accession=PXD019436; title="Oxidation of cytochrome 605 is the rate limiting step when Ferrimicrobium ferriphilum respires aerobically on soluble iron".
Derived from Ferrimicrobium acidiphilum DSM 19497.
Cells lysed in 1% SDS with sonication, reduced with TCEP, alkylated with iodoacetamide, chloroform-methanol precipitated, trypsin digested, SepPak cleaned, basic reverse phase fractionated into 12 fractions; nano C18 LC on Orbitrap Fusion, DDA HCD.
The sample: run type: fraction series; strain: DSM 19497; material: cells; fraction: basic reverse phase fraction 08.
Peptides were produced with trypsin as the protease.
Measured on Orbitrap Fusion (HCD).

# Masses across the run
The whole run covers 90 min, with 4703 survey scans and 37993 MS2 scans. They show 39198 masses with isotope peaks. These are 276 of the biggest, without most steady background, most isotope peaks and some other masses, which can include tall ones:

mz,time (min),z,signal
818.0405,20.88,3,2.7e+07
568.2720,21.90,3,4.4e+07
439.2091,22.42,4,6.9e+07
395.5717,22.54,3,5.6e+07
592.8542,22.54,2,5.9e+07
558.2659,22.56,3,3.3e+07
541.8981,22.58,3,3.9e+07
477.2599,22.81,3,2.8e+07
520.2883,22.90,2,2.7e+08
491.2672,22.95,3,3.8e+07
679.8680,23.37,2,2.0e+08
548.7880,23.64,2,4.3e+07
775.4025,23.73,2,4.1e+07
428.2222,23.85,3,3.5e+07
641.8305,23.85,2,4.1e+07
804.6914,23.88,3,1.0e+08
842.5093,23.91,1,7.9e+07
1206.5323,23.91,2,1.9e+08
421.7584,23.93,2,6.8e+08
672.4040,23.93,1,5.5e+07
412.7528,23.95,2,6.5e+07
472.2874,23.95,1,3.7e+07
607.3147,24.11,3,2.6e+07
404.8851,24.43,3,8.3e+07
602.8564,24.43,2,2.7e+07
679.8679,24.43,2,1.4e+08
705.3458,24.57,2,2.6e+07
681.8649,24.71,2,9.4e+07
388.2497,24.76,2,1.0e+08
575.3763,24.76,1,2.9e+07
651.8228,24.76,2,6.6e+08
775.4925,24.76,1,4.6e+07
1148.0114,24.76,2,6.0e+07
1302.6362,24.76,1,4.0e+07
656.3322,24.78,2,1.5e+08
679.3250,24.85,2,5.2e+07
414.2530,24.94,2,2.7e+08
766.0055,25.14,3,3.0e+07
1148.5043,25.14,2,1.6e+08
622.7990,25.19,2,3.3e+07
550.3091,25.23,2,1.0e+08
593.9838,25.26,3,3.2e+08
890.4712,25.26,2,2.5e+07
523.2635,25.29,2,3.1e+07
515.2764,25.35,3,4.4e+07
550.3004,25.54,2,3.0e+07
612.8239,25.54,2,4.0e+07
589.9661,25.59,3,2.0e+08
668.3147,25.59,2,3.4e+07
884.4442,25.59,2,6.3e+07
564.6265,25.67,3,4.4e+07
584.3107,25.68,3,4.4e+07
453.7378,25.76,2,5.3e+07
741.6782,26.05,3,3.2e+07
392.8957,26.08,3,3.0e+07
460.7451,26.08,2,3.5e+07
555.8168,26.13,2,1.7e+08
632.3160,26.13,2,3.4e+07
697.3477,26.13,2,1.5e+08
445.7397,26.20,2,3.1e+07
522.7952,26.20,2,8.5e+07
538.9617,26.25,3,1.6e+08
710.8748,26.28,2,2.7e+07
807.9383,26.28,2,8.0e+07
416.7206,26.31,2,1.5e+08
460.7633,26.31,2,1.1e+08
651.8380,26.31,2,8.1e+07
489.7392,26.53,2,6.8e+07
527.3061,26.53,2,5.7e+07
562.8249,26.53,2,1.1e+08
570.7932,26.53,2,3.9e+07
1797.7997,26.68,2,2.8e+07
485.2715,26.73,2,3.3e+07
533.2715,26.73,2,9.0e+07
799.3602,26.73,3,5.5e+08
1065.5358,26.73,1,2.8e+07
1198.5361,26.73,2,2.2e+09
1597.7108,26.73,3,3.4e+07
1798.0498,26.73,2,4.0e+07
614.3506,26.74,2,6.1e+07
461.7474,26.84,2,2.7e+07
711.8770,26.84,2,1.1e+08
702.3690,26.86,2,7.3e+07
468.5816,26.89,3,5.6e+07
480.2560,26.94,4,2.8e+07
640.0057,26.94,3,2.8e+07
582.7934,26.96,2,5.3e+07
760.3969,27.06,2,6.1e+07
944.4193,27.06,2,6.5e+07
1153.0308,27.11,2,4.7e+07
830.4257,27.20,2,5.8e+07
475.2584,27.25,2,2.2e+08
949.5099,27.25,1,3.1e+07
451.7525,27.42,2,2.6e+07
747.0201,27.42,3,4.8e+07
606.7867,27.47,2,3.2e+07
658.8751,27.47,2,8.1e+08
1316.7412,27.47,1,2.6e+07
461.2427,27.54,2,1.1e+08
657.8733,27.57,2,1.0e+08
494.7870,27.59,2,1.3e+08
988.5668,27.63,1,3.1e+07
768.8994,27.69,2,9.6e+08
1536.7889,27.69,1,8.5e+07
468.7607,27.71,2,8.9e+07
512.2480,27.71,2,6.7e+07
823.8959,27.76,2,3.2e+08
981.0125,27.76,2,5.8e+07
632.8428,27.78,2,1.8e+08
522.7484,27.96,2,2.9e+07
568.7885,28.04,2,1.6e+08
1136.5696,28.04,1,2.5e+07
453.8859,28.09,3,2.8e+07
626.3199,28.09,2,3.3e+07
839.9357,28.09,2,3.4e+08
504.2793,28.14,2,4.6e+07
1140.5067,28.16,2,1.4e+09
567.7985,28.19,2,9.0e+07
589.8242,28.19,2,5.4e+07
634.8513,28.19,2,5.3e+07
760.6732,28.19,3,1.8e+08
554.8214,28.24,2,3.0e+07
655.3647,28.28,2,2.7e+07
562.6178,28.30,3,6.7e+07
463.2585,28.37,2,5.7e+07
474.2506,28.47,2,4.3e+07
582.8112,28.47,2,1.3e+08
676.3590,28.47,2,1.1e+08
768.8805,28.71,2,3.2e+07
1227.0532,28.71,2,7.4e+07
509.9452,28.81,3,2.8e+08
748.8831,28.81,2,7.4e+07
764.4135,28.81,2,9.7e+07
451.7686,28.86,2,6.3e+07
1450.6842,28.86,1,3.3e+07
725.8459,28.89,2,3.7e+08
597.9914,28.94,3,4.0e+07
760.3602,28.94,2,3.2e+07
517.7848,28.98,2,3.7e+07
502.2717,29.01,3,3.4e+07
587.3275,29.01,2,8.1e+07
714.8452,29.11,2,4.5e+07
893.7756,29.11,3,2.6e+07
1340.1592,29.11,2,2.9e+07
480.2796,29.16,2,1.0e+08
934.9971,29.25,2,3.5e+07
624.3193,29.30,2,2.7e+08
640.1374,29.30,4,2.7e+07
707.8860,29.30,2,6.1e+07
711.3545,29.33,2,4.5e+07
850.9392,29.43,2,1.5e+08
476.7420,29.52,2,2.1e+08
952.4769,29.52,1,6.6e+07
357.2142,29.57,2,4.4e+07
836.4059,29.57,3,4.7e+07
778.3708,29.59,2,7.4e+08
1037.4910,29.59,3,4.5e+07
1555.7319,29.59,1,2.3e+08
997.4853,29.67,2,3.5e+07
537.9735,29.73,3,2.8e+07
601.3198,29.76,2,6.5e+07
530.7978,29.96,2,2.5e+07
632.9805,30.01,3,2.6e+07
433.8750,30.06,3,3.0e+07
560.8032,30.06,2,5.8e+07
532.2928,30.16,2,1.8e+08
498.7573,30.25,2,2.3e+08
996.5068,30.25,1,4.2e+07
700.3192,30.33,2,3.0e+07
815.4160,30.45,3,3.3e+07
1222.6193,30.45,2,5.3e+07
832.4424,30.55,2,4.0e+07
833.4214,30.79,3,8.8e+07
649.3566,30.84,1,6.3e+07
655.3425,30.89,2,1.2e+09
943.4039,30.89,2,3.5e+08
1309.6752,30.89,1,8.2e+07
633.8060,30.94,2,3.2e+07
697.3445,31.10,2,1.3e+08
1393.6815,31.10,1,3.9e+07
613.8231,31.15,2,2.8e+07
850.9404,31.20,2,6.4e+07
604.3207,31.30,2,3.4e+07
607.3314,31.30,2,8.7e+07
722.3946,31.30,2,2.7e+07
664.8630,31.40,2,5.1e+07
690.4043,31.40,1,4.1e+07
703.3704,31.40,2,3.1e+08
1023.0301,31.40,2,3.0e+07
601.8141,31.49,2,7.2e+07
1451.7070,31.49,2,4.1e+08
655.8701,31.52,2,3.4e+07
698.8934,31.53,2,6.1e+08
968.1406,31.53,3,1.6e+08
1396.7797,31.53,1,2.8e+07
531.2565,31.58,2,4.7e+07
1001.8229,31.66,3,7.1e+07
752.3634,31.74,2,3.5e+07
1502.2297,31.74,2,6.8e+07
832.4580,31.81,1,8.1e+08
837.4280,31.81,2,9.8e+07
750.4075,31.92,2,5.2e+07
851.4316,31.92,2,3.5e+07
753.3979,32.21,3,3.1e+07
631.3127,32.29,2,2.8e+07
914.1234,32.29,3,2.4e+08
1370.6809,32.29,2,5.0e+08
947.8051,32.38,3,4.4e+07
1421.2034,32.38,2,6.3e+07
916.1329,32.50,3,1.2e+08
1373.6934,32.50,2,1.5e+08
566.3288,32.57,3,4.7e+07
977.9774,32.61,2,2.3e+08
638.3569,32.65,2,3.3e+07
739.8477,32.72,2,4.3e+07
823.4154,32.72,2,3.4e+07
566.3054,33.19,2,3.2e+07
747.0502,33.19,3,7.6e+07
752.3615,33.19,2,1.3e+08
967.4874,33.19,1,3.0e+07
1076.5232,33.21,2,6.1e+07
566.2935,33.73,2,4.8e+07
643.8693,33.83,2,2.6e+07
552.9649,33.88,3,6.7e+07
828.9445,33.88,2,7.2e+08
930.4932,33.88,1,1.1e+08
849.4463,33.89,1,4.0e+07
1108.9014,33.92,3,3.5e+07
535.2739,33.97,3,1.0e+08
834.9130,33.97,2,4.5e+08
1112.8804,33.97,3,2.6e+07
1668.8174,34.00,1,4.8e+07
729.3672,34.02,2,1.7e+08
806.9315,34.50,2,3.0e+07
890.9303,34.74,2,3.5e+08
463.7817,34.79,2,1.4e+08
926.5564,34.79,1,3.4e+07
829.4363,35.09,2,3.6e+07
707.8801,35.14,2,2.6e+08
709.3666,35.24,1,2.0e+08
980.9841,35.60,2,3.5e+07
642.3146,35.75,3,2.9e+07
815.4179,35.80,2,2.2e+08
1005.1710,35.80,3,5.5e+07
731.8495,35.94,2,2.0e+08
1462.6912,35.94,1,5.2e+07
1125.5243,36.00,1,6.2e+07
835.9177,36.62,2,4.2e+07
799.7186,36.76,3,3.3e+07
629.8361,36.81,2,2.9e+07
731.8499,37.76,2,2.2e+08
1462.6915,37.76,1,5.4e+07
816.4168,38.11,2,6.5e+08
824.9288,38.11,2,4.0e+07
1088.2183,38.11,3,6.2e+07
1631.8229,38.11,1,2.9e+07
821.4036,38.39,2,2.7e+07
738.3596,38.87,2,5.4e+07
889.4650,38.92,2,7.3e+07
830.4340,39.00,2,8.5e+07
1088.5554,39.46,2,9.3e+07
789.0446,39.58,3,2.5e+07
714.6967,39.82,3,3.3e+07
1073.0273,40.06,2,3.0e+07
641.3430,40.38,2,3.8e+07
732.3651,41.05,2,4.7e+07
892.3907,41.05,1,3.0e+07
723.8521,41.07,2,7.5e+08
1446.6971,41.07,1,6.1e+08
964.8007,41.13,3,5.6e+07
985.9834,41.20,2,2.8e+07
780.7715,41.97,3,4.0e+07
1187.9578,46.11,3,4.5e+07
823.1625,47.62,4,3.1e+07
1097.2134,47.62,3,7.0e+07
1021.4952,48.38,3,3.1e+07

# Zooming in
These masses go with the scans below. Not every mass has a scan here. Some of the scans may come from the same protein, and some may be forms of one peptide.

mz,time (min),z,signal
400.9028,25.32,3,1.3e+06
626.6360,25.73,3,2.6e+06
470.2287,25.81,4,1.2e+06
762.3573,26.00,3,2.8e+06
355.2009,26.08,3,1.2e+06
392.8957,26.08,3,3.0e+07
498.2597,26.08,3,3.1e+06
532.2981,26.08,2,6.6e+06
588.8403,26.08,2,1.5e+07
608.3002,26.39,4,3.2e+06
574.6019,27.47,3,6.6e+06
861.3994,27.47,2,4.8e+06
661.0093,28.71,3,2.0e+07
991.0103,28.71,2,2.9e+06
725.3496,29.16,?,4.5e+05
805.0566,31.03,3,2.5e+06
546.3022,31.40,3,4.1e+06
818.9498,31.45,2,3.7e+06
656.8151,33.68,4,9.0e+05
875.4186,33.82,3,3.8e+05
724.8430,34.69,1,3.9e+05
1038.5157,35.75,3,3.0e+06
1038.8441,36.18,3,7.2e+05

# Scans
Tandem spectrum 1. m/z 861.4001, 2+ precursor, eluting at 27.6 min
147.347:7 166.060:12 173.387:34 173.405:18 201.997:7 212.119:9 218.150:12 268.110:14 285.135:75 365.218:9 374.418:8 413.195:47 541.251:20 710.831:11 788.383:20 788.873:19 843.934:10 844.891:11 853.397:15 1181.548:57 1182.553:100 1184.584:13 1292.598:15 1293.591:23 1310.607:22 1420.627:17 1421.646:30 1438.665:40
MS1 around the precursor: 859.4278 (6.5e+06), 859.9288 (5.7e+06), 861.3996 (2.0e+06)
Candidates, best first: {"FHQQPEEFANEFAK": 0.90}
Source protein: Catalase-peroxidase (katG, A0A0D8FQQ1)
Explained peaks:
218.15	y2
285.14	b2
365.22	y3
413.20	b3
541.25	b4
1181.55	y10
1420.63	y12-NH3

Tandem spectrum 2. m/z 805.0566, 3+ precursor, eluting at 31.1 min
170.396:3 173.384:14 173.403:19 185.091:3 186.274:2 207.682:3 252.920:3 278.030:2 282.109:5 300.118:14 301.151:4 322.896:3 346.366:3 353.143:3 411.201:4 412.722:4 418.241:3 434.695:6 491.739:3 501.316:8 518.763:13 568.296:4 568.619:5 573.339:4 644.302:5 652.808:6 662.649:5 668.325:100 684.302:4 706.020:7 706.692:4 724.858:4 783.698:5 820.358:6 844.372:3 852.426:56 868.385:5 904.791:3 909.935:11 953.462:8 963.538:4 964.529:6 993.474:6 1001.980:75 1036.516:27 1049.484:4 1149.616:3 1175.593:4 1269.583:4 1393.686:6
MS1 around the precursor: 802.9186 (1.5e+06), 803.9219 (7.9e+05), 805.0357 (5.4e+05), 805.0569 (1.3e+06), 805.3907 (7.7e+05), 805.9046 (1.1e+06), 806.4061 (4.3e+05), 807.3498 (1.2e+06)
Candidates, best first: {"(pyro)-QWIPSDPSAQNAVPDAHDPTKR": 0.90}
Source protein: Catalase-peroxidase (katG, A0A0D8FQQ1)
Explained peaks:
185.09	internal PS
282.11	internal PSD-H2O
300.12	internal PSD
411.20	b3
412.72	y7 2+
501.32	y4
518.76	y9 2+
568.30	y10 2+
668.33	y19 3+
706.02	y20 3+
724.86	y13 2+
852.43	y16 2+
909.94	y17 2+
953.46	y18 2+
993.47	y19-NH3 2+
1001.98	y19 2+
1036.52	y9

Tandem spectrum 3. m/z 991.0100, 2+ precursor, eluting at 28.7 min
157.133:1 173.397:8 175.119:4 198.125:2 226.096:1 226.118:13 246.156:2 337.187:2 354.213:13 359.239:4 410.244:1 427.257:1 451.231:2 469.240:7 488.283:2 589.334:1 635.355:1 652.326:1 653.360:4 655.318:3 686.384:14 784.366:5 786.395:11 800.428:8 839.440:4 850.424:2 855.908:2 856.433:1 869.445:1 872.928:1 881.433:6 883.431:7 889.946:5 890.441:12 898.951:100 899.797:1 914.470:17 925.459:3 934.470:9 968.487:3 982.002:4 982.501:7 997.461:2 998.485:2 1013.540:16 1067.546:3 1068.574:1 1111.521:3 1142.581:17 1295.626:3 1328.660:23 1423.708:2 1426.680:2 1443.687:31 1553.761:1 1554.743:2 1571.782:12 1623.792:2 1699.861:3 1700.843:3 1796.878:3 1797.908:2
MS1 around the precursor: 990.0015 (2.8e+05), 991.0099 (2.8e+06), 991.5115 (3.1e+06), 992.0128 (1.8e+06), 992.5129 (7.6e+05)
Candidates, best first: {"LAPQKDWEVNNPTELAR": 0.99}
Source protein: Catalase-peroxidase (katG, A0A0D8FQQ1)
Explained peaks:
157.13	a2
175.12	y1
198.13	internal PQ-CO
226.12	internal PQ
246.16	y2
354.21	internal PQK
359.24	y3
410.24	b4
469.24	internal PQKD
488.28	y4
589.33	y5
635.36	b6-H2O
653.36	b6
655.32	internal PQKDW
686.38	y6
784.37	internal PQKDWE
786.40	y13 2+
800.43	y7
839.44	b7
850.42	y14 2+
889.95	y15-H2O 2+
890.44	y15-NH3 2+
898.95	y15 2+
914.47	y8
925.46	y16-H2O 2+
934.47	y16 2+
968.49	b8
982.00	p-H2O 2+
982.50	p-NH3 2+
1013.54	y9
1067.55	b9
1142.58	y10
1328.66	y11
1443.69	y12
1553.76	y13-H2O
1554.74	y13-NH3
1571.78	y13
1796.88	y15

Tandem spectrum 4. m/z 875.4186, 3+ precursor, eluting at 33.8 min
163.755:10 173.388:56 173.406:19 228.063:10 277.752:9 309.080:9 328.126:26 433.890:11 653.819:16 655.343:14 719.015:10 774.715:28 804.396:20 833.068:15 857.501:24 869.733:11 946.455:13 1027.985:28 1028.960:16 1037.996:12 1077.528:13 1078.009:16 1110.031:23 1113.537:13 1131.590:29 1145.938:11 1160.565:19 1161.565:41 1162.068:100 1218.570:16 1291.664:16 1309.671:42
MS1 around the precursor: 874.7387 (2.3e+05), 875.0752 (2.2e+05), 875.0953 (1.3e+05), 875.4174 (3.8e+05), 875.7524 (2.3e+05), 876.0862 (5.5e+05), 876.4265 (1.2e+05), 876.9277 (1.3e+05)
Candidates, best first: {"GASSPAVYFHSVDDREEFAAALER": 0.90}
Source protein: Uncharacterized protein (FEAC_13990, A0A0D8FX99)
Explained peaks:
653.82	y11 2+
804.40	y14 2+
869.73	p-NH3 3+
946.46	y16 2+
1027.99	y17 2+
1077.53	y18 2+
1161.57	y20 2+
1162.07	y20 2+ isotope

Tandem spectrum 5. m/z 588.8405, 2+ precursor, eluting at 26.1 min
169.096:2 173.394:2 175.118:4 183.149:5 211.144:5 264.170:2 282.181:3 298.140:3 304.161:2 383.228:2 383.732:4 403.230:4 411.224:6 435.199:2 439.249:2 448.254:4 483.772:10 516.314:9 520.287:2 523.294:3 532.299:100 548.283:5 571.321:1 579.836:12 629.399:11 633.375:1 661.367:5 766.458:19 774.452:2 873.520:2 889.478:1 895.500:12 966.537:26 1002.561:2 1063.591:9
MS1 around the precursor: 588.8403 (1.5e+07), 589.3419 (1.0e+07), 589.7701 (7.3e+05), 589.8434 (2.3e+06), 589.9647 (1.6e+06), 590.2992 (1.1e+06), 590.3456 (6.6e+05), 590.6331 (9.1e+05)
Candidates, best first: {"LPAEHLLVER": 0.99}
Source protein: Catalase-peroxidase (katG, A0A0D8FQQ1)
Explained peaks:
169.10	internal PA
175.12	y1
183.15	a2
211.14	b2
264.17	b3-H2O
282.18	b3
298.14	internal PAE
304.16	y2
383.23	a4
383.73	y6 2+
403.23	y3
411.22	b4
435.20	internal PAEH
439.25	y7-H2O 2+
448.25	y7 2+
483.77	y8 2+
516.31	y4
520.29	a5
523.29	y9-H2O 2+
532.30	y9 2+
548.28	b5
579.84	p-H2O 2+
629.40	y5
633.38	a6
661.37	b6
766.46	y6
774.45	b7
873.52	b8
895.50	y7
966.54	y8
1002.56	b9
1063.59	y9

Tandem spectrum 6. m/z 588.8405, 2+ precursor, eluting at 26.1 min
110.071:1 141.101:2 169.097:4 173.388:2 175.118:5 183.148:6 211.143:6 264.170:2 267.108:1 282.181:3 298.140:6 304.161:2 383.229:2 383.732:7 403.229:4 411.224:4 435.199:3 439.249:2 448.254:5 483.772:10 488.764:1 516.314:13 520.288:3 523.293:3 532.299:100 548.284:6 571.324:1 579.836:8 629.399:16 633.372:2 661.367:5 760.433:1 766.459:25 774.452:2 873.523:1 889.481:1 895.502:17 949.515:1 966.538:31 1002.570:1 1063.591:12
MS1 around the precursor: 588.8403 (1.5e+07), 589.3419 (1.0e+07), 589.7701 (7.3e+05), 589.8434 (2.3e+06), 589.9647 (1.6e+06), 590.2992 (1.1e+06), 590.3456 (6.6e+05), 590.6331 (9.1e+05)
Same precursor as scan 5 and at about the same time. The peaks in common include scan 5's y6, y6 2+, y7, y7 2+, y8, y8 2+, y9 and y9 2+.
Candidates, best first: {"LPAEHLLVER": 0.99}
Source protein: Catalase-peroxidase (katG, A0A0D8FQQ1)
Explained peaks:
110.07	imm(H)
141.10	internal PA-CO
169.10	internal PA
175.12	y1
183.15	a2
211.14	b2
264.17	b3-H2O
267.11	internal EH
282.18	b3
298.14	internal PAE
304.16	y2
383.23	a4
383.73	y6 2+
403.23	y3
411.22	b4
435.20	internal PAEH
439.25	y7-H2O 2+
448.25	y7 2+
483.77	y8 2+
516.31	y4
520.29	a5
523.29	y9-H2O 2+
532.30	y9 2+
548.28	b5
579.84	p-H2O 2+
629.40	y5
633.37	a6
661.37	b6
766.46	y6
774.45	b7
873.52	b8
895.50	y7
949.52	y8-NH3
966.54	y8
1002.57	b9
1063.59	y9

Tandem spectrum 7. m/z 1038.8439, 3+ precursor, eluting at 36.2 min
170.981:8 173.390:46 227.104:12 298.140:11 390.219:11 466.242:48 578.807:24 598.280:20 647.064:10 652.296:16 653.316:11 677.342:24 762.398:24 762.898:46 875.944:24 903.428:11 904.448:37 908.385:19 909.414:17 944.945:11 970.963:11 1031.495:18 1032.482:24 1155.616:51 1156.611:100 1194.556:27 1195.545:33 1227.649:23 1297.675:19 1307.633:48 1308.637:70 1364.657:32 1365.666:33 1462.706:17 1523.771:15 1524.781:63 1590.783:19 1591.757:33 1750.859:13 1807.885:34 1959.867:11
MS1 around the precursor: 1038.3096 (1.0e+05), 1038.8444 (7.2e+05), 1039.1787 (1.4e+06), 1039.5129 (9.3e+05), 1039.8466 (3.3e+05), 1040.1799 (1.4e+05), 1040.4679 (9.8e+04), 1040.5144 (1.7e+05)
Candidates, best first: {"THGAVPNPEQYIGPEPEAAPLEQ(deam)QGLGWK": 0.45, "THGAVPNPEQYIGPEPEAAPLEQQ(deam)GLGWK": 0.40, "anything else": 0.15}
These differ only in where the modification sits.
Source protein: Catalase-peroxidase (katG, A0A0D8FQQ1)
Explained peaks (top candidate):
227.10	internal PE
298.14	internal PEA
390.22	y3
466.24	b5
578.81	y10 2+
677.34	b7
762.90	y14 2+
875.94	y16 2+
903.43	b9
904.45	y17 2+
970.96	b19-H2O 2+
1031.50	b10
1156.61	y10
1194.56	b11
1227.65	y11
1307.63	b12
1308.64	b12 isotope
1364.66	b13
1365.67	y25-H2O 2+
1524.78	y14
1590.78	b15
1750.86	y16
1807.89	y17

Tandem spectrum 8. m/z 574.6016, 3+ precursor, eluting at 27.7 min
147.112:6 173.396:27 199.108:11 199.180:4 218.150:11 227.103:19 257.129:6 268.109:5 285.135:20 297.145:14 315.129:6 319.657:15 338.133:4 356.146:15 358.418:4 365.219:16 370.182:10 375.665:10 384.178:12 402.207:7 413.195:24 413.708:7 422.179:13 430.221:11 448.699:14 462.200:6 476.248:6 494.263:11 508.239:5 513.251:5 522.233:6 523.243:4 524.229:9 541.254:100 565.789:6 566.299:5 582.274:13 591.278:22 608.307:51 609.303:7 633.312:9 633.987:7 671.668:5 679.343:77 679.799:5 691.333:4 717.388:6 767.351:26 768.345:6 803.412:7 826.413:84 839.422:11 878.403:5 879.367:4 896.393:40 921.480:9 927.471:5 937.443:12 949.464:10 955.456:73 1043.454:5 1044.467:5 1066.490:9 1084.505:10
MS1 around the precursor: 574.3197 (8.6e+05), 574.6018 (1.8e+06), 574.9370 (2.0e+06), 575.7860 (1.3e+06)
The same neutral mass as scan 1, at another charge and at about the same time. Recurring here: that scan's b2, b3, b4, y2 and y3.
Candidates, best first: {"FHQQPEEFANEFAK": 0.99}
Source protein: Catalase-peroxidase (katG, A0A0D8FQQ1)
Explained peaks:
147.11	y1
199.11	internal PE-CO
218.15	y2
227.10	internal PE
285.14	b2
315.13	internal ANE
319.66	b5 2+
338.13	internal PEE-H2O
356.15	internal PEE
365.22	y3
375.67	b6-NH3 2+
384.18	b6 2+
413.20	b3
413.71	y7 2+
448.70	b7 2+
462.20	internal EFAN
476.25	y4-H2O
494.26	y4
522.23	b8 2+
523.24	b4-H2O
524.23	b4-NH3
541.25	b4
582.27	y10-H2O 2+
591.28	y10 2+
608.31	y5
679.34	y6
767.35	b6
826.41	y7
879.37	b7-NH3
896.39	b7
937.44	y8-H2O
955.46	y8
1043.45	b8
1044.47	b8 isotope
1066.49	y9-H2O
1084.51	y9

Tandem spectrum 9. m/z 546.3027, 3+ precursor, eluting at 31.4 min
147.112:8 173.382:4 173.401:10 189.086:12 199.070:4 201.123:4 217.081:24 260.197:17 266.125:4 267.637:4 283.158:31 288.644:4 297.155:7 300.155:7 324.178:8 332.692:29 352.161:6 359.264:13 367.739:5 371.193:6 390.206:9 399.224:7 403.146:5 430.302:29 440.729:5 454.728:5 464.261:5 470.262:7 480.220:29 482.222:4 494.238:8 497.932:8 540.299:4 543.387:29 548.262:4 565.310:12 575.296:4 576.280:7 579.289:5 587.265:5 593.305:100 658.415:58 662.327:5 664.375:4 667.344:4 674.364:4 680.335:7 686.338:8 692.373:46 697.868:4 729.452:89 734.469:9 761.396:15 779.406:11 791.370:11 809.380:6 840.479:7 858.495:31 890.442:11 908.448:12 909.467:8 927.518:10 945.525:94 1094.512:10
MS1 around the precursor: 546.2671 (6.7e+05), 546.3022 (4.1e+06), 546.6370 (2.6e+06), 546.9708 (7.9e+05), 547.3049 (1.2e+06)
Candidates, best first: {"VDHQLVSEADIAVLK": 0.99}
Source protein: Catalase-peroxidase (katG, A0A0D8FQQ1)
Explained peaks:
147.11	y1
189.09	internal SE-CO
199.07	internal SE-H2O
217.08	internal SE
260.20	y2
266.13	internal HQ
288.64	b5-NH3 2+
297.16	b5 2+
300.16	internal ADI
352.16	b3
359.26	y3
371.19	internal ADIA
390.21	b7 2+
399.22	internal DIAV
403.15	internal SEAD
430.30	y4
454.73	b8 2+
464.26	y9-H2O 2+
480.22	b4
494.24	internal DHQL
540.30	p-H2O 3+
543.39	y5
565.31	a5
575.30	b5-H2O
576.28	b5-NH3
593.31	b5
658.42	y6
664.38	a6
674.36	b6-H2O
692.37	b6
729.45	y7
761.40	b7-H2O
779.41	b7
840.48	y8-H2O
858.50	y8
890.44	b8-H2O
908.45	b8
927.52	y9-H2O
945.53	y9
1094.51	b10

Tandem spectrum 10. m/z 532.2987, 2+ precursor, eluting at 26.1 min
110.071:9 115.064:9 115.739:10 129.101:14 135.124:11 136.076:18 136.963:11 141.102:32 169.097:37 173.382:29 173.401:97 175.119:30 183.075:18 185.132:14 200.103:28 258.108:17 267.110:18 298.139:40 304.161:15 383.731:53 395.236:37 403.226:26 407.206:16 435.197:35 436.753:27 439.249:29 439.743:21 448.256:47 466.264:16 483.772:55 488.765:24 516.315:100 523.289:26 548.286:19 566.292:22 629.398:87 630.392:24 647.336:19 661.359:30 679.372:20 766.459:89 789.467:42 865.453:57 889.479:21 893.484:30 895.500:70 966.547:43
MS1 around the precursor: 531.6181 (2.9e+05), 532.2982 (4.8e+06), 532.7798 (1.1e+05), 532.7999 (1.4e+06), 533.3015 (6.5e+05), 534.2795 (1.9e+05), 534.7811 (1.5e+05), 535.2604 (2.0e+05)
Against scan 5, the neutral mass is about 113.08 Da lighter. The two peak together, so the shorter may have broken off the longer in the ion source. Recurring here: that scan's y4, y5, y6, y6 2+, y7, y7 2+, y8 and y8 2+. Moved by the same mass: scan 5's b3 to 169.10 (b2 here), b4 to 298.14 (b3 here), b5 to 435.20 (b4 here), b6 to 548.29 (b5 here), b7 to 661.36 (b6 here).
Candidates, best first: {"PAEHLLVER": 0.99}
Source protein: Catalase-peroxidase (katG, A0A0D8FQQ1)
Explained peaks:
110.07	imm(H)
141.10	a2
169.10	b2
175.12	y1
267.11	internal EH
298.14	b3
304.16	y2
383.73	y6 2+
403.23	y3
407.21	a4
435.20	b4
439.25	y7-H2O 2+
439.74	y7-NH3 2+
448.26	y7 2+
483.77	y8 2+
516.32	y4
523.29	p-H2O 2+
548.29	b5
629.40	y5
661.36	b6
766.46	y6
889.48	b8
895.50	y7
966.55	y8

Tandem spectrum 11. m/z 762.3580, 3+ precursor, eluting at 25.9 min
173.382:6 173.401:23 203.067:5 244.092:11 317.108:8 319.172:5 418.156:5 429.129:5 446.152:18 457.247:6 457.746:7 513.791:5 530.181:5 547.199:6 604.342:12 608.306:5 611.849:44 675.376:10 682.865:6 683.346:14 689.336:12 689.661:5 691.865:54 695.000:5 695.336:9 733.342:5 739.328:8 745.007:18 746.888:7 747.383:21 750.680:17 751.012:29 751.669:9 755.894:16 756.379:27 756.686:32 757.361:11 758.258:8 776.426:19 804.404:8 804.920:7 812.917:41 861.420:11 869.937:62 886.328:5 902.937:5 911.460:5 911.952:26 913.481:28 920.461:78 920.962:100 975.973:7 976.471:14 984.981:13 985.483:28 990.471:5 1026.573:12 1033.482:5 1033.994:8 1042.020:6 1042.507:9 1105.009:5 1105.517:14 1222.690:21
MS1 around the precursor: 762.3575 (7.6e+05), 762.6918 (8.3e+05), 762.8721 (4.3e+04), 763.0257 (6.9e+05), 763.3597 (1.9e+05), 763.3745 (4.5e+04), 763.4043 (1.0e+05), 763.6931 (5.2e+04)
Candidates, best first: {"SDNETNNQC(cam)PVLHTATAIGSR": 0.99}
Source protein: Catalase-peroxidase (katG, A0A0D8FQQ1)
Explained peaks:
203.07	b2
244.09	internal NE
317.11	b3
319.17	y3
418.16	a4
429.13	b4-NH3
446.15	b4
457.25	y9 2+
457.75	y9 2+ isotope
513.79	y10 2+
547.20	b5
604.34	y6
611.85	y12 2+
675.38	y7
682.87	y13-H2O 2+
683.35	y13-NH3 2+
691.87	y13 2+
746.89	y14-H2O 2+
747.38	y14-NH3 2+
755.89	y14 2+
756.69	p-NH3 3+
758.26	b7-NH3
776.43	y8
804.40	y15-NH3 2+
812.92	y15 2+
861.42	y16-NH3 2+
869.94	y16 2+
911.46	y17-H2O 2+
911.95	y17-NH3 2+
913.48	y9
920.46	y17 2+
920.96	y17 2+ isotope
975.97	y18-H2O 2+
976.47	y18-NH3 2+
984.98	y18 2+
985.48	y18 2+ isotope
1026.57	y10
1033.48	y19-NH3 2+
1222.69	y12

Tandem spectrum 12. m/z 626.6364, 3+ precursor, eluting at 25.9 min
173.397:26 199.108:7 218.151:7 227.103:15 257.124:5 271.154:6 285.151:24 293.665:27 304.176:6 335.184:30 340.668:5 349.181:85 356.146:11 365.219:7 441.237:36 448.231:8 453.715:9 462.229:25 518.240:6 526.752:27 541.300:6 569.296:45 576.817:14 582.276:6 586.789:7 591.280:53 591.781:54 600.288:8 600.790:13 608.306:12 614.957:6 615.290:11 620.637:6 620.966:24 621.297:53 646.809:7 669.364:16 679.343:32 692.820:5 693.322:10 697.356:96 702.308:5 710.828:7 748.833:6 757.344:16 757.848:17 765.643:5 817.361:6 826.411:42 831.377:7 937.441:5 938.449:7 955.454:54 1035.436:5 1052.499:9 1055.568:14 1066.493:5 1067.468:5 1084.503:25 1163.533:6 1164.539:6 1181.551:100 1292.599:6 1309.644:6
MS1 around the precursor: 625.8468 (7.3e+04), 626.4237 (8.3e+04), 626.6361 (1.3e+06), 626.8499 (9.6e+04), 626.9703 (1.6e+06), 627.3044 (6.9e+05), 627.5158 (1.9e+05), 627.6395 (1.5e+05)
Against scan 1, the neutral mass is about 156.10 Da heavier. The peaks in common include that scan's y2, y3 and y10. Shifted by that mass: scan 1's b2 to 441.24 (b3 here), b3 to 569.30 (b4 here), b4 to 697.36 (b5 here).
Candidates, best first: {"RFHQQPEEFANEFAK": 0.99}
Source protein: Catalase-peroxidase (katG, A0A0D8FQQ1)
Explained peaks:
199.11	internal PE-CO
218.15	y2
227.10	internal PE
257.12	internal QQ
285.15	b4 2+
304.18	b2
340.67	b5-NH3 2+
349.18	b5 2+
356.15	internal PEE
365.22	y3
441.24	b3
453.72	b7-NH3 2+
462.23	b7 2+
518.24	b8-NH3 2+
526.75	b8 2+
541.30	a4
569.30	b4
582.28	y10-H2O 2+
591.28	y10 2+
591.78	y10 2+ isotope
600.29	b9 2+
608.31	y5
620.64	p-H2O 3+
620.97	p-NH3 3+
621.30	p-NH3 3+ isotope
669.36	a5
679.34	y6
692.82	b11 2+
697.36	b5
710.83	y12-NH3 2+
748.83	b12-NH3 2+
757.34	b12 2+
757.85	b12 2+ isotope
826.41	y7
937.44	y8-H2O
955.45	y8
1052.50	b8
1066.49	y9-H2O
1067.47	y9-NH3
1084.50	y9
1163.53	y10-H2O
1164.54	y10-H2O isotope
1181.55	y10

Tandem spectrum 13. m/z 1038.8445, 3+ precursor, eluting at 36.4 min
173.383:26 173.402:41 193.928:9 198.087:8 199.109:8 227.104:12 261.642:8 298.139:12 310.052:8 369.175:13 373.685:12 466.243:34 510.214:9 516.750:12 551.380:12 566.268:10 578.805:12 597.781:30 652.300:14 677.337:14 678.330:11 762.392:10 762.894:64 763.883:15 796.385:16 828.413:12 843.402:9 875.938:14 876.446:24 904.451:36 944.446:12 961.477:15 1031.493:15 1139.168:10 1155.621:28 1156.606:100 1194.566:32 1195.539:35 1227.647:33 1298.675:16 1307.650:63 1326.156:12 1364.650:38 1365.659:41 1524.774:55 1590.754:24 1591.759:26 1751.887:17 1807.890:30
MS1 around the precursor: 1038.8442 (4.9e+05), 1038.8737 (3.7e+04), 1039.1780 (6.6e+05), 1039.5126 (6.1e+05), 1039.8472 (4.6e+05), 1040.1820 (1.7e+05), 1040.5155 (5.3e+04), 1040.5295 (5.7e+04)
Candidates, best first: {"THGAVPNPEQYIGPEPEAAPLEQ(deam)QGLGWK": 0.45, "THGAVPNPEQYIGPEPEAAPLEQQ(deam)GLGWK": 0.40, "anything else": 0.15}
These differ only in where the modification sits.
Source protein: Catalase-peroxidase (katG, A0A0D8FQQ1)
Explained peaks (top candidate):
199.11	internal PE-CO
227.10	internal PE
298.14	internal PEA
466.24	b5
578.81	y10 2+
597.78	b11 2+
677.34	b7
762.89	y14 2+
875.94	y16 2+
876.45	y16 2+ isotope
904.45	y17 2+
944.45	b18 2+
1031.49	b10
1156.61	y10
1194.57	b11
1227.65	y11
1298.68	y12
1307.65	b12
1364.65	b13
1365.66	y25-H2O 2+
1524.77	y14
1590.75	b15
1591.76	b15 isotope
1807.89	y17

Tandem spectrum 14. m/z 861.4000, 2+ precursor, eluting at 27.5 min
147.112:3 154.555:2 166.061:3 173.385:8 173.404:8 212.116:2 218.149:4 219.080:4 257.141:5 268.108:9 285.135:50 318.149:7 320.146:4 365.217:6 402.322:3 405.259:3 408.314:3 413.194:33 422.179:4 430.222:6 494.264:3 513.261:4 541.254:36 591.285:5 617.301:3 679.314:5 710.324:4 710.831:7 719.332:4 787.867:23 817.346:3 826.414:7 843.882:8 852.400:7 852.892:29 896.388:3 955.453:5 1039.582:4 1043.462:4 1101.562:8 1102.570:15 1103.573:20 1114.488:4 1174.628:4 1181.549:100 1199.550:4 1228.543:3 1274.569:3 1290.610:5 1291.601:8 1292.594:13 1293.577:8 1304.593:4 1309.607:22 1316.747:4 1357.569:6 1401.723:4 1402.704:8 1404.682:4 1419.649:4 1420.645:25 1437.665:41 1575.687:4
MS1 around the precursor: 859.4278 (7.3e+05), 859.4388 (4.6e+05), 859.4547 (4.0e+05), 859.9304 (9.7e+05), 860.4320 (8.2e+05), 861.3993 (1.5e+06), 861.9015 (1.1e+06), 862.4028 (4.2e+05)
Same precursor as scan 1 and at about the same time. Recurring here: that scan's b2, b3, b4, y2, y3 and y10.
Candidates, best first: {"FHQQPEEFANEFAK": 0.99}
Source protein: Catalase-peroxidase (katG, A0A0D8FQQ1)
Explained peaks:
147.11	y1
218.15	y2
257.14	a2
285.14	b2
365.22	y3
413.19	b3
494.26	y4
513.26	a4
541.25	b4
591.29	y10 2+
710.32	y12-H2O 2+
710.83	y12-NH3 2+
719.33	y12 2+
787.87	y13 2+
826.41	y7
852.40	p-H2O 2+
852.89	p-NH3 2+
896.39	b7
955.45	y8
1043.46	b8
1114.49	b9
1181.55	y10
1228.54	b10
1291.60	y11-H2O
1292.59	y11-NH3
1309.61	y11
1357.57	b11
1419.65	y12-H2O
1420.65	y12-NH3
1437.67	y12
1575.69	b13

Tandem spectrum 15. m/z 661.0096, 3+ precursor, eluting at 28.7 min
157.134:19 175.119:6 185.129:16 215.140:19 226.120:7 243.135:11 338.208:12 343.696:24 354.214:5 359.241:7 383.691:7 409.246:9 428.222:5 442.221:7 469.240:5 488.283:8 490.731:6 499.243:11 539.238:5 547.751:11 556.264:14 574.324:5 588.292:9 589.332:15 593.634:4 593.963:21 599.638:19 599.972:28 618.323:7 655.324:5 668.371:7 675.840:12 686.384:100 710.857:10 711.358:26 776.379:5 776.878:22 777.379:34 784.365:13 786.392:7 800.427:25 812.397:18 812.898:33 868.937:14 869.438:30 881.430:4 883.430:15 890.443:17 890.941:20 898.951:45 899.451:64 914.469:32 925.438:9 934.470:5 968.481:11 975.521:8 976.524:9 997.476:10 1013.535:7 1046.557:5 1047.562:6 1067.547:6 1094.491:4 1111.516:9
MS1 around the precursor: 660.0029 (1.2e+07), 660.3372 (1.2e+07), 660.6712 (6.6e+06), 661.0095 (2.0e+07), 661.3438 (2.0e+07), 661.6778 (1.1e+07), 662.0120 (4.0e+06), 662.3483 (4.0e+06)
The same neutral mass as scan 3, in a different charge state and at about the same time. Shared peaks include scan 3's y5, y6, y7, y8, y9, y13 2+, y15 2+ and y16 2+.
Candidates, best first: {"LAPQKDWEVNNPTELAR": 0.99}
Source protein: Catalase-peroxidase (katG, A0A0D8FQQ1)
Explained peaks:
157.13	a2
175.12	y1
185.13	b2
215.14	internal EL-CO
226.12	internal PQ
243.14	internal EL
343.70	y6 2+
354.21	internal PQK
359.24	y3
469.24	internal PQKD
488.28	y4
589.33	y5
599.64	y15 3+
599.97	y15 3+ isotope
655.32	internal PQKDW
668.37	y6-H2O
686.38	y6
784.37	internal PQKDWE
786.39	y13 2+
800.43	y7
890.44	y15-NH3 2+
890.94	y15-NH3 2+ isotope
898.95	y15 2+
899.45	y15 2+ isotope
914.47	y8
934.47	y16 2+
968.48	b8
1013.54	y9
1067.55	b9

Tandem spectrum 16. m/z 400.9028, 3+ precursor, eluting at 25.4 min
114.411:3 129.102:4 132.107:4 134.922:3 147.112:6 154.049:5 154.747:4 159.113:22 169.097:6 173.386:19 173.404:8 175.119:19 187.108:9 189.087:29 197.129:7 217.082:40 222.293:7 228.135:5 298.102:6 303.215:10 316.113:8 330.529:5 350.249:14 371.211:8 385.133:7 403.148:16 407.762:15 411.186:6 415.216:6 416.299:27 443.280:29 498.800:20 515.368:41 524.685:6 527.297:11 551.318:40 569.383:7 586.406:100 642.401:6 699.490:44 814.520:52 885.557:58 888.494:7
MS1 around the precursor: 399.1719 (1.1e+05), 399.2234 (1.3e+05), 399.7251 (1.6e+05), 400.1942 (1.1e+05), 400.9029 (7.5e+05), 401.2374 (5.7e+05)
Candidates, best first: {"VSEADIAVLKR": 0.99}
Source protein: Catalase-peroxidase (katG, A0A0D8FQQ1)
Explained peaks:
159.11	a2
169.10	b2-H2O
175.12	y1
187.11	b2
189.09	internal SE-CO
217.08	internal SE
298.10	internal EAD-H2O
303.22	y2
316.11	internal EAD
350.25	y6 2+
403.15	internal SEAD
407.76	y7 2+
416.30	y3
443.28	y8 2+
498.80	y9-H2O 2+
515.37	y4
551.32	y10 2+
569.38	y5-NH3
586.41	y5
699.49	y6
814.52	y7
885.56	y8

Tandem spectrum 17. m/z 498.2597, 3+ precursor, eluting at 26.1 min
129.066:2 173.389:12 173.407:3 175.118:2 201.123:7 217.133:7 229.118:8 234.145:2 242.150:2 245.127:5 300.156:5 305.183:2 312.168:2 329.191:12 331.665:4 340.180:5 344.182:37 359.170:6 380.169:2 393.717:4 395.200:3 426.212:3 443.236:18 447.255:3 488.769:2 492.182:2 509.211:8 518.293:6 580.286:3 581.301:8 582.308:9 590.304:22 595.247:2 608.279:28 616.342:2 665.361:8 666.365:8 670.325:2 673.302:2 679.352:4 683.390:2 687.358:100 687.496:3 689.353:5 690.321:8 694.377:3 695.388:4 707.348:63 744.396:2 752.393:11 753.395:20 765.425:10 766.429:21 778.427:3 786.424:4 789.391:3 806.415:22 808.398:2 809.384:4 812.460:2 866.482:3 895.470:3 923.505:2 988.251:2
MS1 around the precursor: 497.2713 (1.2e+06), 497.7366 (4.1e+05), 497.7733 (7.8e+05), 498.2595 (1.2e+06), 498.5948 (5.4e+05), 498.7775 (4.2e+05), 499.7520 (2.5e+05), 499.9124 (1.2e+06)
Candidates, best first: {"NAGHEVVVPFNPGR": 0.99}
Source protein: Catalase-peroxidase (katG, A0A0D8FQQ1)
Explained peaks:
129.07	internal AG
175.12	y1
201.12	internal EV-CO
217.13	internal PF-CO
229.12	internal EV
245.13	internal PF
312.17	y3-NH3
329.19	y3
344.18	y6 2+
359.17	internal PFN
380.17	b4
393.72	y7 2+
395.20	b8-NH3 2+
426.21	y4-NH3
443.24	y4
492.18	b5-NH3
509.21	b5
580.29	a6
590.30	y5
608.28	b6
670.33	y6-NH3
679.35	a7
687.36	y6
690.32	b7-NH3
707.35	b7
786.42	y7
789.39	b8-NH3
806.42	b8

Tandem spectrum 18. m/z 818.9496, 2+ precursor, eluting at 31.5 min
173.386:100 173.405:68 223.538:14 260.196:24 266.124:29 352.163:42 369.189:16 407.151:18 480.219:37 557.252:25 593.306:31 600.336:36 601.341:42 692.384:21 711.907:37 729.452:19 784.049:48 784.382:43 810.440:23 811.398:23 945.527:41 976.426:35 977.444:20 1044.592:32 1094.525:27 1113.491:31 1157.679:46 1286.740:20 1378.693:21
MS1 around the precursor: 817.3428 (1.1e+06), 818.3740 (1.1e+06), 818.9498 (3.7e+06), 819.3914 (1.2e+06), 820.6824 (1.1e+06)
Same neutral mass as scan 9, in a different charge state and at about the same time. Shared peaks include scan 9's b3, b4, b5, b6, b10, y2, y7 and y9.
Candidates, best first: {"VDHQLVSEADIAVLK": 0.99}
Source protein: Catalase-peroxidase (katG, A0A0D8FQQ1)
Explained peaks:
260.20	y2
352.16	b3
480.22	b4
593.31	b5
692.38	b6
711.91	y13 2+
729.45	y7
810.44	p-NH3 2+
945.53	y9
1044.59	y10
1094.53	b10
1157.68	y11

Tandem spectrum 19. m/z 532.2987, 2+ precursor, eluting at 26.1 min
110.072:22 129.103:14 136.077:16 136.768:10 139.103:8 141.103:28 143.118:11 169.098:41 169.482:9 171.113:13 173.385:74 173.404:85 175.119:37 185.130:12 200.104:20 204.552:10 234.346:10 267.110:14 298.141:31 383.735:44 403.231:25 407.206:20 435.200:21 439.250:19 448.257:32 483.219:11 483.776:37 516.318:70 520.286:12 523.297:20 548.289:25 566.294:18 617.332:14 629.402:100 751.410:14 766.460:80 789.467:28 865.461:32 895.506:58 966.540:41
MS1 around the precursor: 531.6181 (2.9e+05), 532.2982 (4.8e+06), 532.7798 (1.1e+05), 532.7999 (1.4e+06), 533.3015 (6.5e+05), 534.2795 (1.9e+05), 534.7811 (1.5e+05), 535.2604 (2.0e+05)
Same precursor as scan 10 and at about the same time. Recurring here: scan 10's y4, y5, y6, y6 2+, y7, y7 2+, y8 and y8 2+.
Candidates, best first: {"PAEHLLVER": 0.99}
Source protein: Catalase-peroxidase (katG, A0A0D8FQQ1)
Explained peaks:
110.07	imm(H)
141.10	a2
169.10	b2
175.12	y1
267.11	internal EH
298.14	b3
383.74	y6 2+
403.23	y3
407.21	a4
435.20	b4
439.25	y7-H2O 2+
448.26	y7 2+
483.78	y8 2+
516.32	y4
520.29	a5
523.30	p-H2O 2+
548.29	b5
629.40	y5
766.46	y6
895.51	y7
966.54	y8

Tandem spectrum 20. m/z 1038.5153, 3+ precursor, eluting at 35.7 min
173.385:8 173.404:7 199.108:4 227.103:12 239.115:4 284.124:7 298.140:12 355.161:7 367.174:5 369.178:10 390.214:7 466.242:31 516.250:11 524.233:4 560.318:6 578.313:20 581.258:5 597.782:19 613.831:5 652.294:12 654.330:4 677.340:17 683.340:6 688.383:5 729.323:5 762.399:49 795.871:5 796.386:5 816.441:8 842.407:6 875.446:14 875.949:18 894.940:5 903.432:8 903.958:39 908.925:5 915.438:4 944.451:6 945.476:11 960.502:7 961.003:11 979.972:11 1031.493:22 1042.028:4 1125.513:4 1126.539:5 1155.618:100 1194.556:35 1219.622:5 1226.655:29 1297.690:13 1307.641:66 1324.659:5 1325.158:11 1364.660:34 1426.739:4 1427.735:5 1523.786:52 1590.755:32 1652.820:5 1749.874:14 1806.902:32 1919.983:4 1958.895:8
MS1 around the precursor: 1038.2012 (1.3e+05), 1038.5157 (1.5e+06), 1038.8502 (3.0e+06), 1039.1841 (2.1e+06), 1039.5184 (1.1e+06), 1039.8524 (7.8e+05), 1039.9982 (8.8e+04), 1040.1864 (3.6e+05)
Candidates, best first: {"THGAVPNPEQYIGPEPEAAPLEQQGLGWK": 0.99}
Source protein: Catalase-peroxidase (katG, A0A0D8FQQ1)
Explained peaks:
199.11	internal PE-CO
227.10	internal PE
239.12	b2
284.12	internal GPE
298.14	internal PEA
355.16	internal PEQ
367.17	b4
369.18	internal PEAA
390.21	y3
466.24	b5
516.25	b10 2+
524.23	internal PEPEA
560.32	y5
578.31	y10 2+
597.78	b11 2+
613.83	y11 2+
654.33	b12 2+
677.34	b7
688.38	y6
729.32	internal PNPEQY
762.40	y14 2+
795.87	b15 2+
816.44	y7
875.45	y16 2+
875.95	y16 2+ isotope
894.94	y17-H2O 2+
903.43	b9
903.96	y17 2+
908.93	b17 2+
944.45	b18 2+
945.48	y8
960.50	y18 2+
961.00	y18 2+ isotope
979.97	b19 2+
1031.49	b10
1042.03	y19 2+
1155.62	y10
1194.56	b11
1226.66	y11
1297.69	y12
1307.64	b12
1324.66	y24 2+
1325.16	y24 2+ isotope
1364.66	b13
1426.74	y13
1427.74	y13 isotope
1523.79	y14
1590.76	b15
1652.82	y15
1749.87	y16
1806.90	y17
1919.98	y18

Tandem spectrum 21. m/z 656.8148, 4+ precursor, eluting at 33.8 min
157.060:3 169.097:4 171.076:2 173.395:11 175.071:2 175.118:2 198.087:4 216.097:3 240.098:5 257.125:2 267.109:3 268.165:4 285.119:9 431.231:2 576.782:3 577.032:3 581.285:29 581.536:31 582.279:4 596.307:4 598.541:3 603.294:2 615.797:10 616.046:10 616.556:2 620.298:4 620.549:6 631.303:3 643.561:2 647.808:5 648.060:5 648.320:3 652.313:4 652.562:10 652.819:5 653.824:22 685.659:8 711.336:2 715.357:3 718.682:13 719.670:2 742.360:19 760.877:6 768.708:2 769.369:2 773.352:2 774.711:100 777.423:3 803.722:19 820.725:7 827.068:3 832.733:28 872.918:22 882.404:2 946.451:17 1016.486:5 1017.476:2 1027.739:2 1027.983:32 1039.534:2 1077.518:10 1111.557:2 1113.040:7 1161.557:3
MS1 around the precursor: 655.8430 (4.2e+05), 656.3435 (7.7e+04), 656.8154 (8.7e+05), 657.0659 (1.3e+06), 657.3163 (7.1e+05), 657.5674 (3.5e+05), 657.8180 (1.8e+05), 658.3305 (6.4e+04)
Same neutral mass as scan 4, in a different charge state and at about the same time. Shared peaks include scan 4's y11 2+, y16 2+, y17 2+, y18 2+ and y20 2+.
Candidates, best first: {"GASSPAVYFHSVDDREEFAAALER": 0.99}
Source protein: Uncharacterized protein (FEAC_13990, A0A0D8FX99)
Explained peaks:
157.06	internal SS-H2O
169.10	internal PA
175.07	internal SS
175.12	y1
198.09	b3-H2O
216.10	b3
268.17	internal PAV
285.12	b4-H2O
431.23	internal PAVY
582.28	y15 3+
596.31	y10 2+
631.30	y16 3+
652.31	p-H2O 4+
652.56	p-NH3 4+
652.82	p-NH3 4+ isotope
653.82	y11 2+
685.66	y17 3+
711.34	y12 2+
715.36	internal PAVYFH
718.68	y18 3+
742.36	y19 3+
760.88	y13 2+
774.71	y20 3+
777.42	y7
803.72	y21 3+
832.73	y22 3+
872.92	y15 2+
946.45	y16 2+
1017.48	b10
1027.98	y17 2+
1077.52	y18 2+
1113.04	y19 2+
1161.56	y20 2+

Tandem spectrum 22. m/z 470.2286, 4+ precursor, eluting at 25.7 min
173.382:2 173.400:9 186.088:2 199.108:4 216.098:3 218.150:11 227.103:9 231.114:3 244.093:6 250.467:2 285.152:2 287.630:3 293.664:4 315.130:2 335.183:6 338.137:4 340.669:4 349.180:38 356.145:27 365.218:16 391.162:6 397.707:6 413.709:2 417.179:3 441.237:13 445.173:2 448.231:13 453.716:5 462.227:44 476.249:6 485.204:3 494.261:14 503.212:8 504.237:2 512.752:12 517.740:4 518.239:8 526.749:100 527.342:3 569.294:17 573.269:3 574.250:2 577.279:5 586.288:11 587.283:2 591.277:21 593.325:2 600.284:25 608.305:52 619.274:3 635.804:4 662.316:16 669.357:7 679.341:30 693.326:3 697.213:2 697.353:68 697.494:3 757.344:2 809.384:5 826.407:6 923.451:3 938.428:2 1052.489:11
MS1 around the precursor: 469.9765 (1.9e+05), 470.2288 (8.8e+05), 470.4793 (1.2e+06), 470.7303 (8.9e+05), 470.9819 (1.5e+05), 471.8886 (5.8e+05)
Same neutral mass as scan 12, at another charge and at about the same time. The peaks in common include that scan's b9 2+, b12 2+, y2, y3, y5, y6, y7 and y10 2+.
Candidates, best first: {"RFHQQPEEFANEFAK": 0.99}
Source protein: Catalase-peroxidase (katG, A0A0D8FQQ1)
Explained peaks:
186.09	internal AN
199.11	internal PE-CO
216.10	internal NE-CO
218.15	y2
227.10	internal PE
244.09	internal NE
285.15	b4 2+
315.13	internal ANE
338.14	internal PEE-H2O
340.67	b5-NH3 2+
349.18	b5 2+
356.15	internal PEE
365.22	y3
391.16	internal NEF
397.71	b6 2+
413.71	y7 2+
441.24	b3
453.72	b7-NH3 2+
462.23	b7 2+
476.25	y4-H2O
494.26	y4
503.21	internal PEEF
517.74	b8-H2O 2+
518.24	b8-NH3 2+
526.75	b8 2+
569.29	b4
574.25	internal PEEFA
591.28	y10 2+
600.28	b9 2+
608.31	y5
635.80	b10 2+
662.32	y6-NH3
669.36	a5
679.34	y6
697.35	b5
757.34	b12 2+
809.38	y7-NH3
826.41	y7
923.45	b7
938.43	y8-NH3
1052.49	b8

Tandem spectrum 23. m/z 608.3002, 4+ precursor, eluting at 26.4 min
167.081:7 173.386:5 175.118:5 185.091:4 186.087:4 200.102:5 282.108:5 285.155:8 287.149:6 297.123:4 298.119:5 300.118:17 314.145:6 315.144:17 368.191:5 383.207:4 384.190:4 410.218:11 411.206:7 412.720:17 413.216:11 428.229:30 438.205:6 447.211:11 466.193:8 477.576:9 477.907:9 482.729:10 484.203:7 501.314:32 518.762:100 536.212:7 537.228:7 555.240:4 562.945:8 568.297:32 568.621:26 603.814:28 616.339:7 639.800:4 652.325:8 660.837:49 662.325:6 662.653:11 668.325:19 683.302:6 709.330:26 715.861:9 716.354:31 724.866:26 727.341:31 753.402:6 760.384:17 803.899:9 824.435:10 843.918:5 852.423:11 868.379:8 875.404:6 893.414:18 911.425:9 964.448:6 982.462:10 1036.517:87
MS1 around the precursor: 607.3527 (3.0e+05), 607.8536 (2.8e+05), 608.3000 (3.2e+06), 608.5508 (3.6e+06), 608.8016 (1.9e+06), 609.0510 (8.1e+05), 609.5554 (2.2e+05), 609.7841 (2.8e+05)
Compared with scan 2, this peptide measures about 17.02 Da heavier. The peaks in common include scan 2's y4, y7 2+, y9, y9 2+, y10 2+, y13 2+, y16 2+ and y19 3+. Shifted by that mass: scan 2's b3 to 428.23.
Candidates, best first: {"QWIPSDPSAQNAVPDAHDPTKR": 0.99}
Source protein: Catalase-peroxidase (katG, A0A0D8FQQ1)
Explained peaks:
167.08	internal PS-H2O
175.12	y1
185.09	internal PS
186.09	internal NA
200.10	internal AQ
282.11	internal PSD-H2O
285.16	internal NAV
287.15	a2
298.12	b2-NH3
300.12	internal PSD
314.15	internal AQN
315.14	b2
384.19	internal PSAQ
410.22	b3-H2O
411.21	b3-NH3
412.72	y7 2+
413.22	internal QNAV
428.23	b3
484.20	internal PSDPS
501.31	y4
518.76	y9 2+
536.21	internal PDAHD
555.24	internal PSDPSA
568.30	y10 2+
568.62	y16 3+
603.81	y11 2+
616.34	y5
652.33	y12-NH3 2+
660.84	y12 2+
668.33	y19 3+
709.33	b6-H2O
715.86	y13-H2O 2+
716.35	y13-NH3 2+
724.87	y13 2+
727.34	b6
753.40	y6
760.38	y14 2+
803.90	y15 2+
824.44	y7
843.92	y16-NH3 2+
852.42	y16 2+
893.41	b8-H2O
911.43	b8
964.45	b9-H2O
982.46	b9
1036.52	y9

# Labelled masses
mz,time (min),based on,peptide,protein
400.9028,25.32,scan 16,VSEADIAVLKR,katG
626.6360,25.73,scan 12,RFHQQPEEFANEFAK,katG
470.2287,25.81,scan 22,RFHQQPEEFANEFAK,katG
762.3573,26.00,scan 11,SDNETNNQC(cam)PVLHTATAIGSR,katG
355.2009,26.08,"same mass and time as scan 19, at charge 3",PAEHLLVER,katG
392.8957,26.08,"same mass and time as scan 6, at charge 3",LPAEHLLVER,katG
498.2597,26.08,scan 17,NAGHEVVVPFNPGR,katG
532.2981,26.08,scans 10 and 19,PAEHLLVER,katG
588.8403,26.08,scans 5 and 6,LPAEHLLVER,katG
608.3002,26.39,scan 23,QWIPSDPSAQNAVPDAHDPTKR,katG
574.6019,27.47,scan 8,FHQQPEEFANEFAK,katG
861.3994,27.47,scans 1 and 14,FHQQPEEFANEFAK,katG
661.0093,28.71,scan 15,LAPQKDWEVNNPTELAR,katG
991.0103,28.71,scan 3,LAPQKDWEVNNPTELAR,katG
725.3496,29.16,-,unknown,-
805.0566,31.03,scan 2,(pyro)-QWIPSDPSAQNAVPDAHDPTKR,katG
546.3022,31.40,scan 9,VDHQLVSEADIAVLK,katG
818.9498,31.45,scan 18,VDHQLVSEADIAVLK,katG
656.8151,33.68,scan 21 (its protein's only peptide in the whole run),GASSPAVYFHSVDDREEFAAALER,Uncharacterized protein (A0A0D8FX99) (rests on one peptide)
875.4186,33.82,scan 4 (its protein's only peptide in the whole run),GASSPAVYFHSVDDREEFAAALER,Uncharacterized protein (A0A0D8FX99) (rests on one peptide)
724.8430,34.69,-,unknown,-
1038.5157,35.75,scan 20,THGAVPNPEQYIGPEPEAAPLEQQGLGWK,katG
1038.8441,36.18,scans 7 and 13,THGAVPNPEQYIGPEPEAAPLEQ(deam)QGLGWK (site uncertain),katG

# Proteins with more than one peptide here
- Scans 1, 2, 3, 5, 6, 7, 8, 9, 10, 11, 12, 13, 14, 15, 16, 17, 18, 19, 20, 22 and 23: 11 peptides of Catalase-peroxidase (katG, A0A0D8FQQ1). These scans cover residues 2-22, 265-293, 344-365, 389-403, 438-453, 492-508, 550-563 and 596-605 of its 733 residues.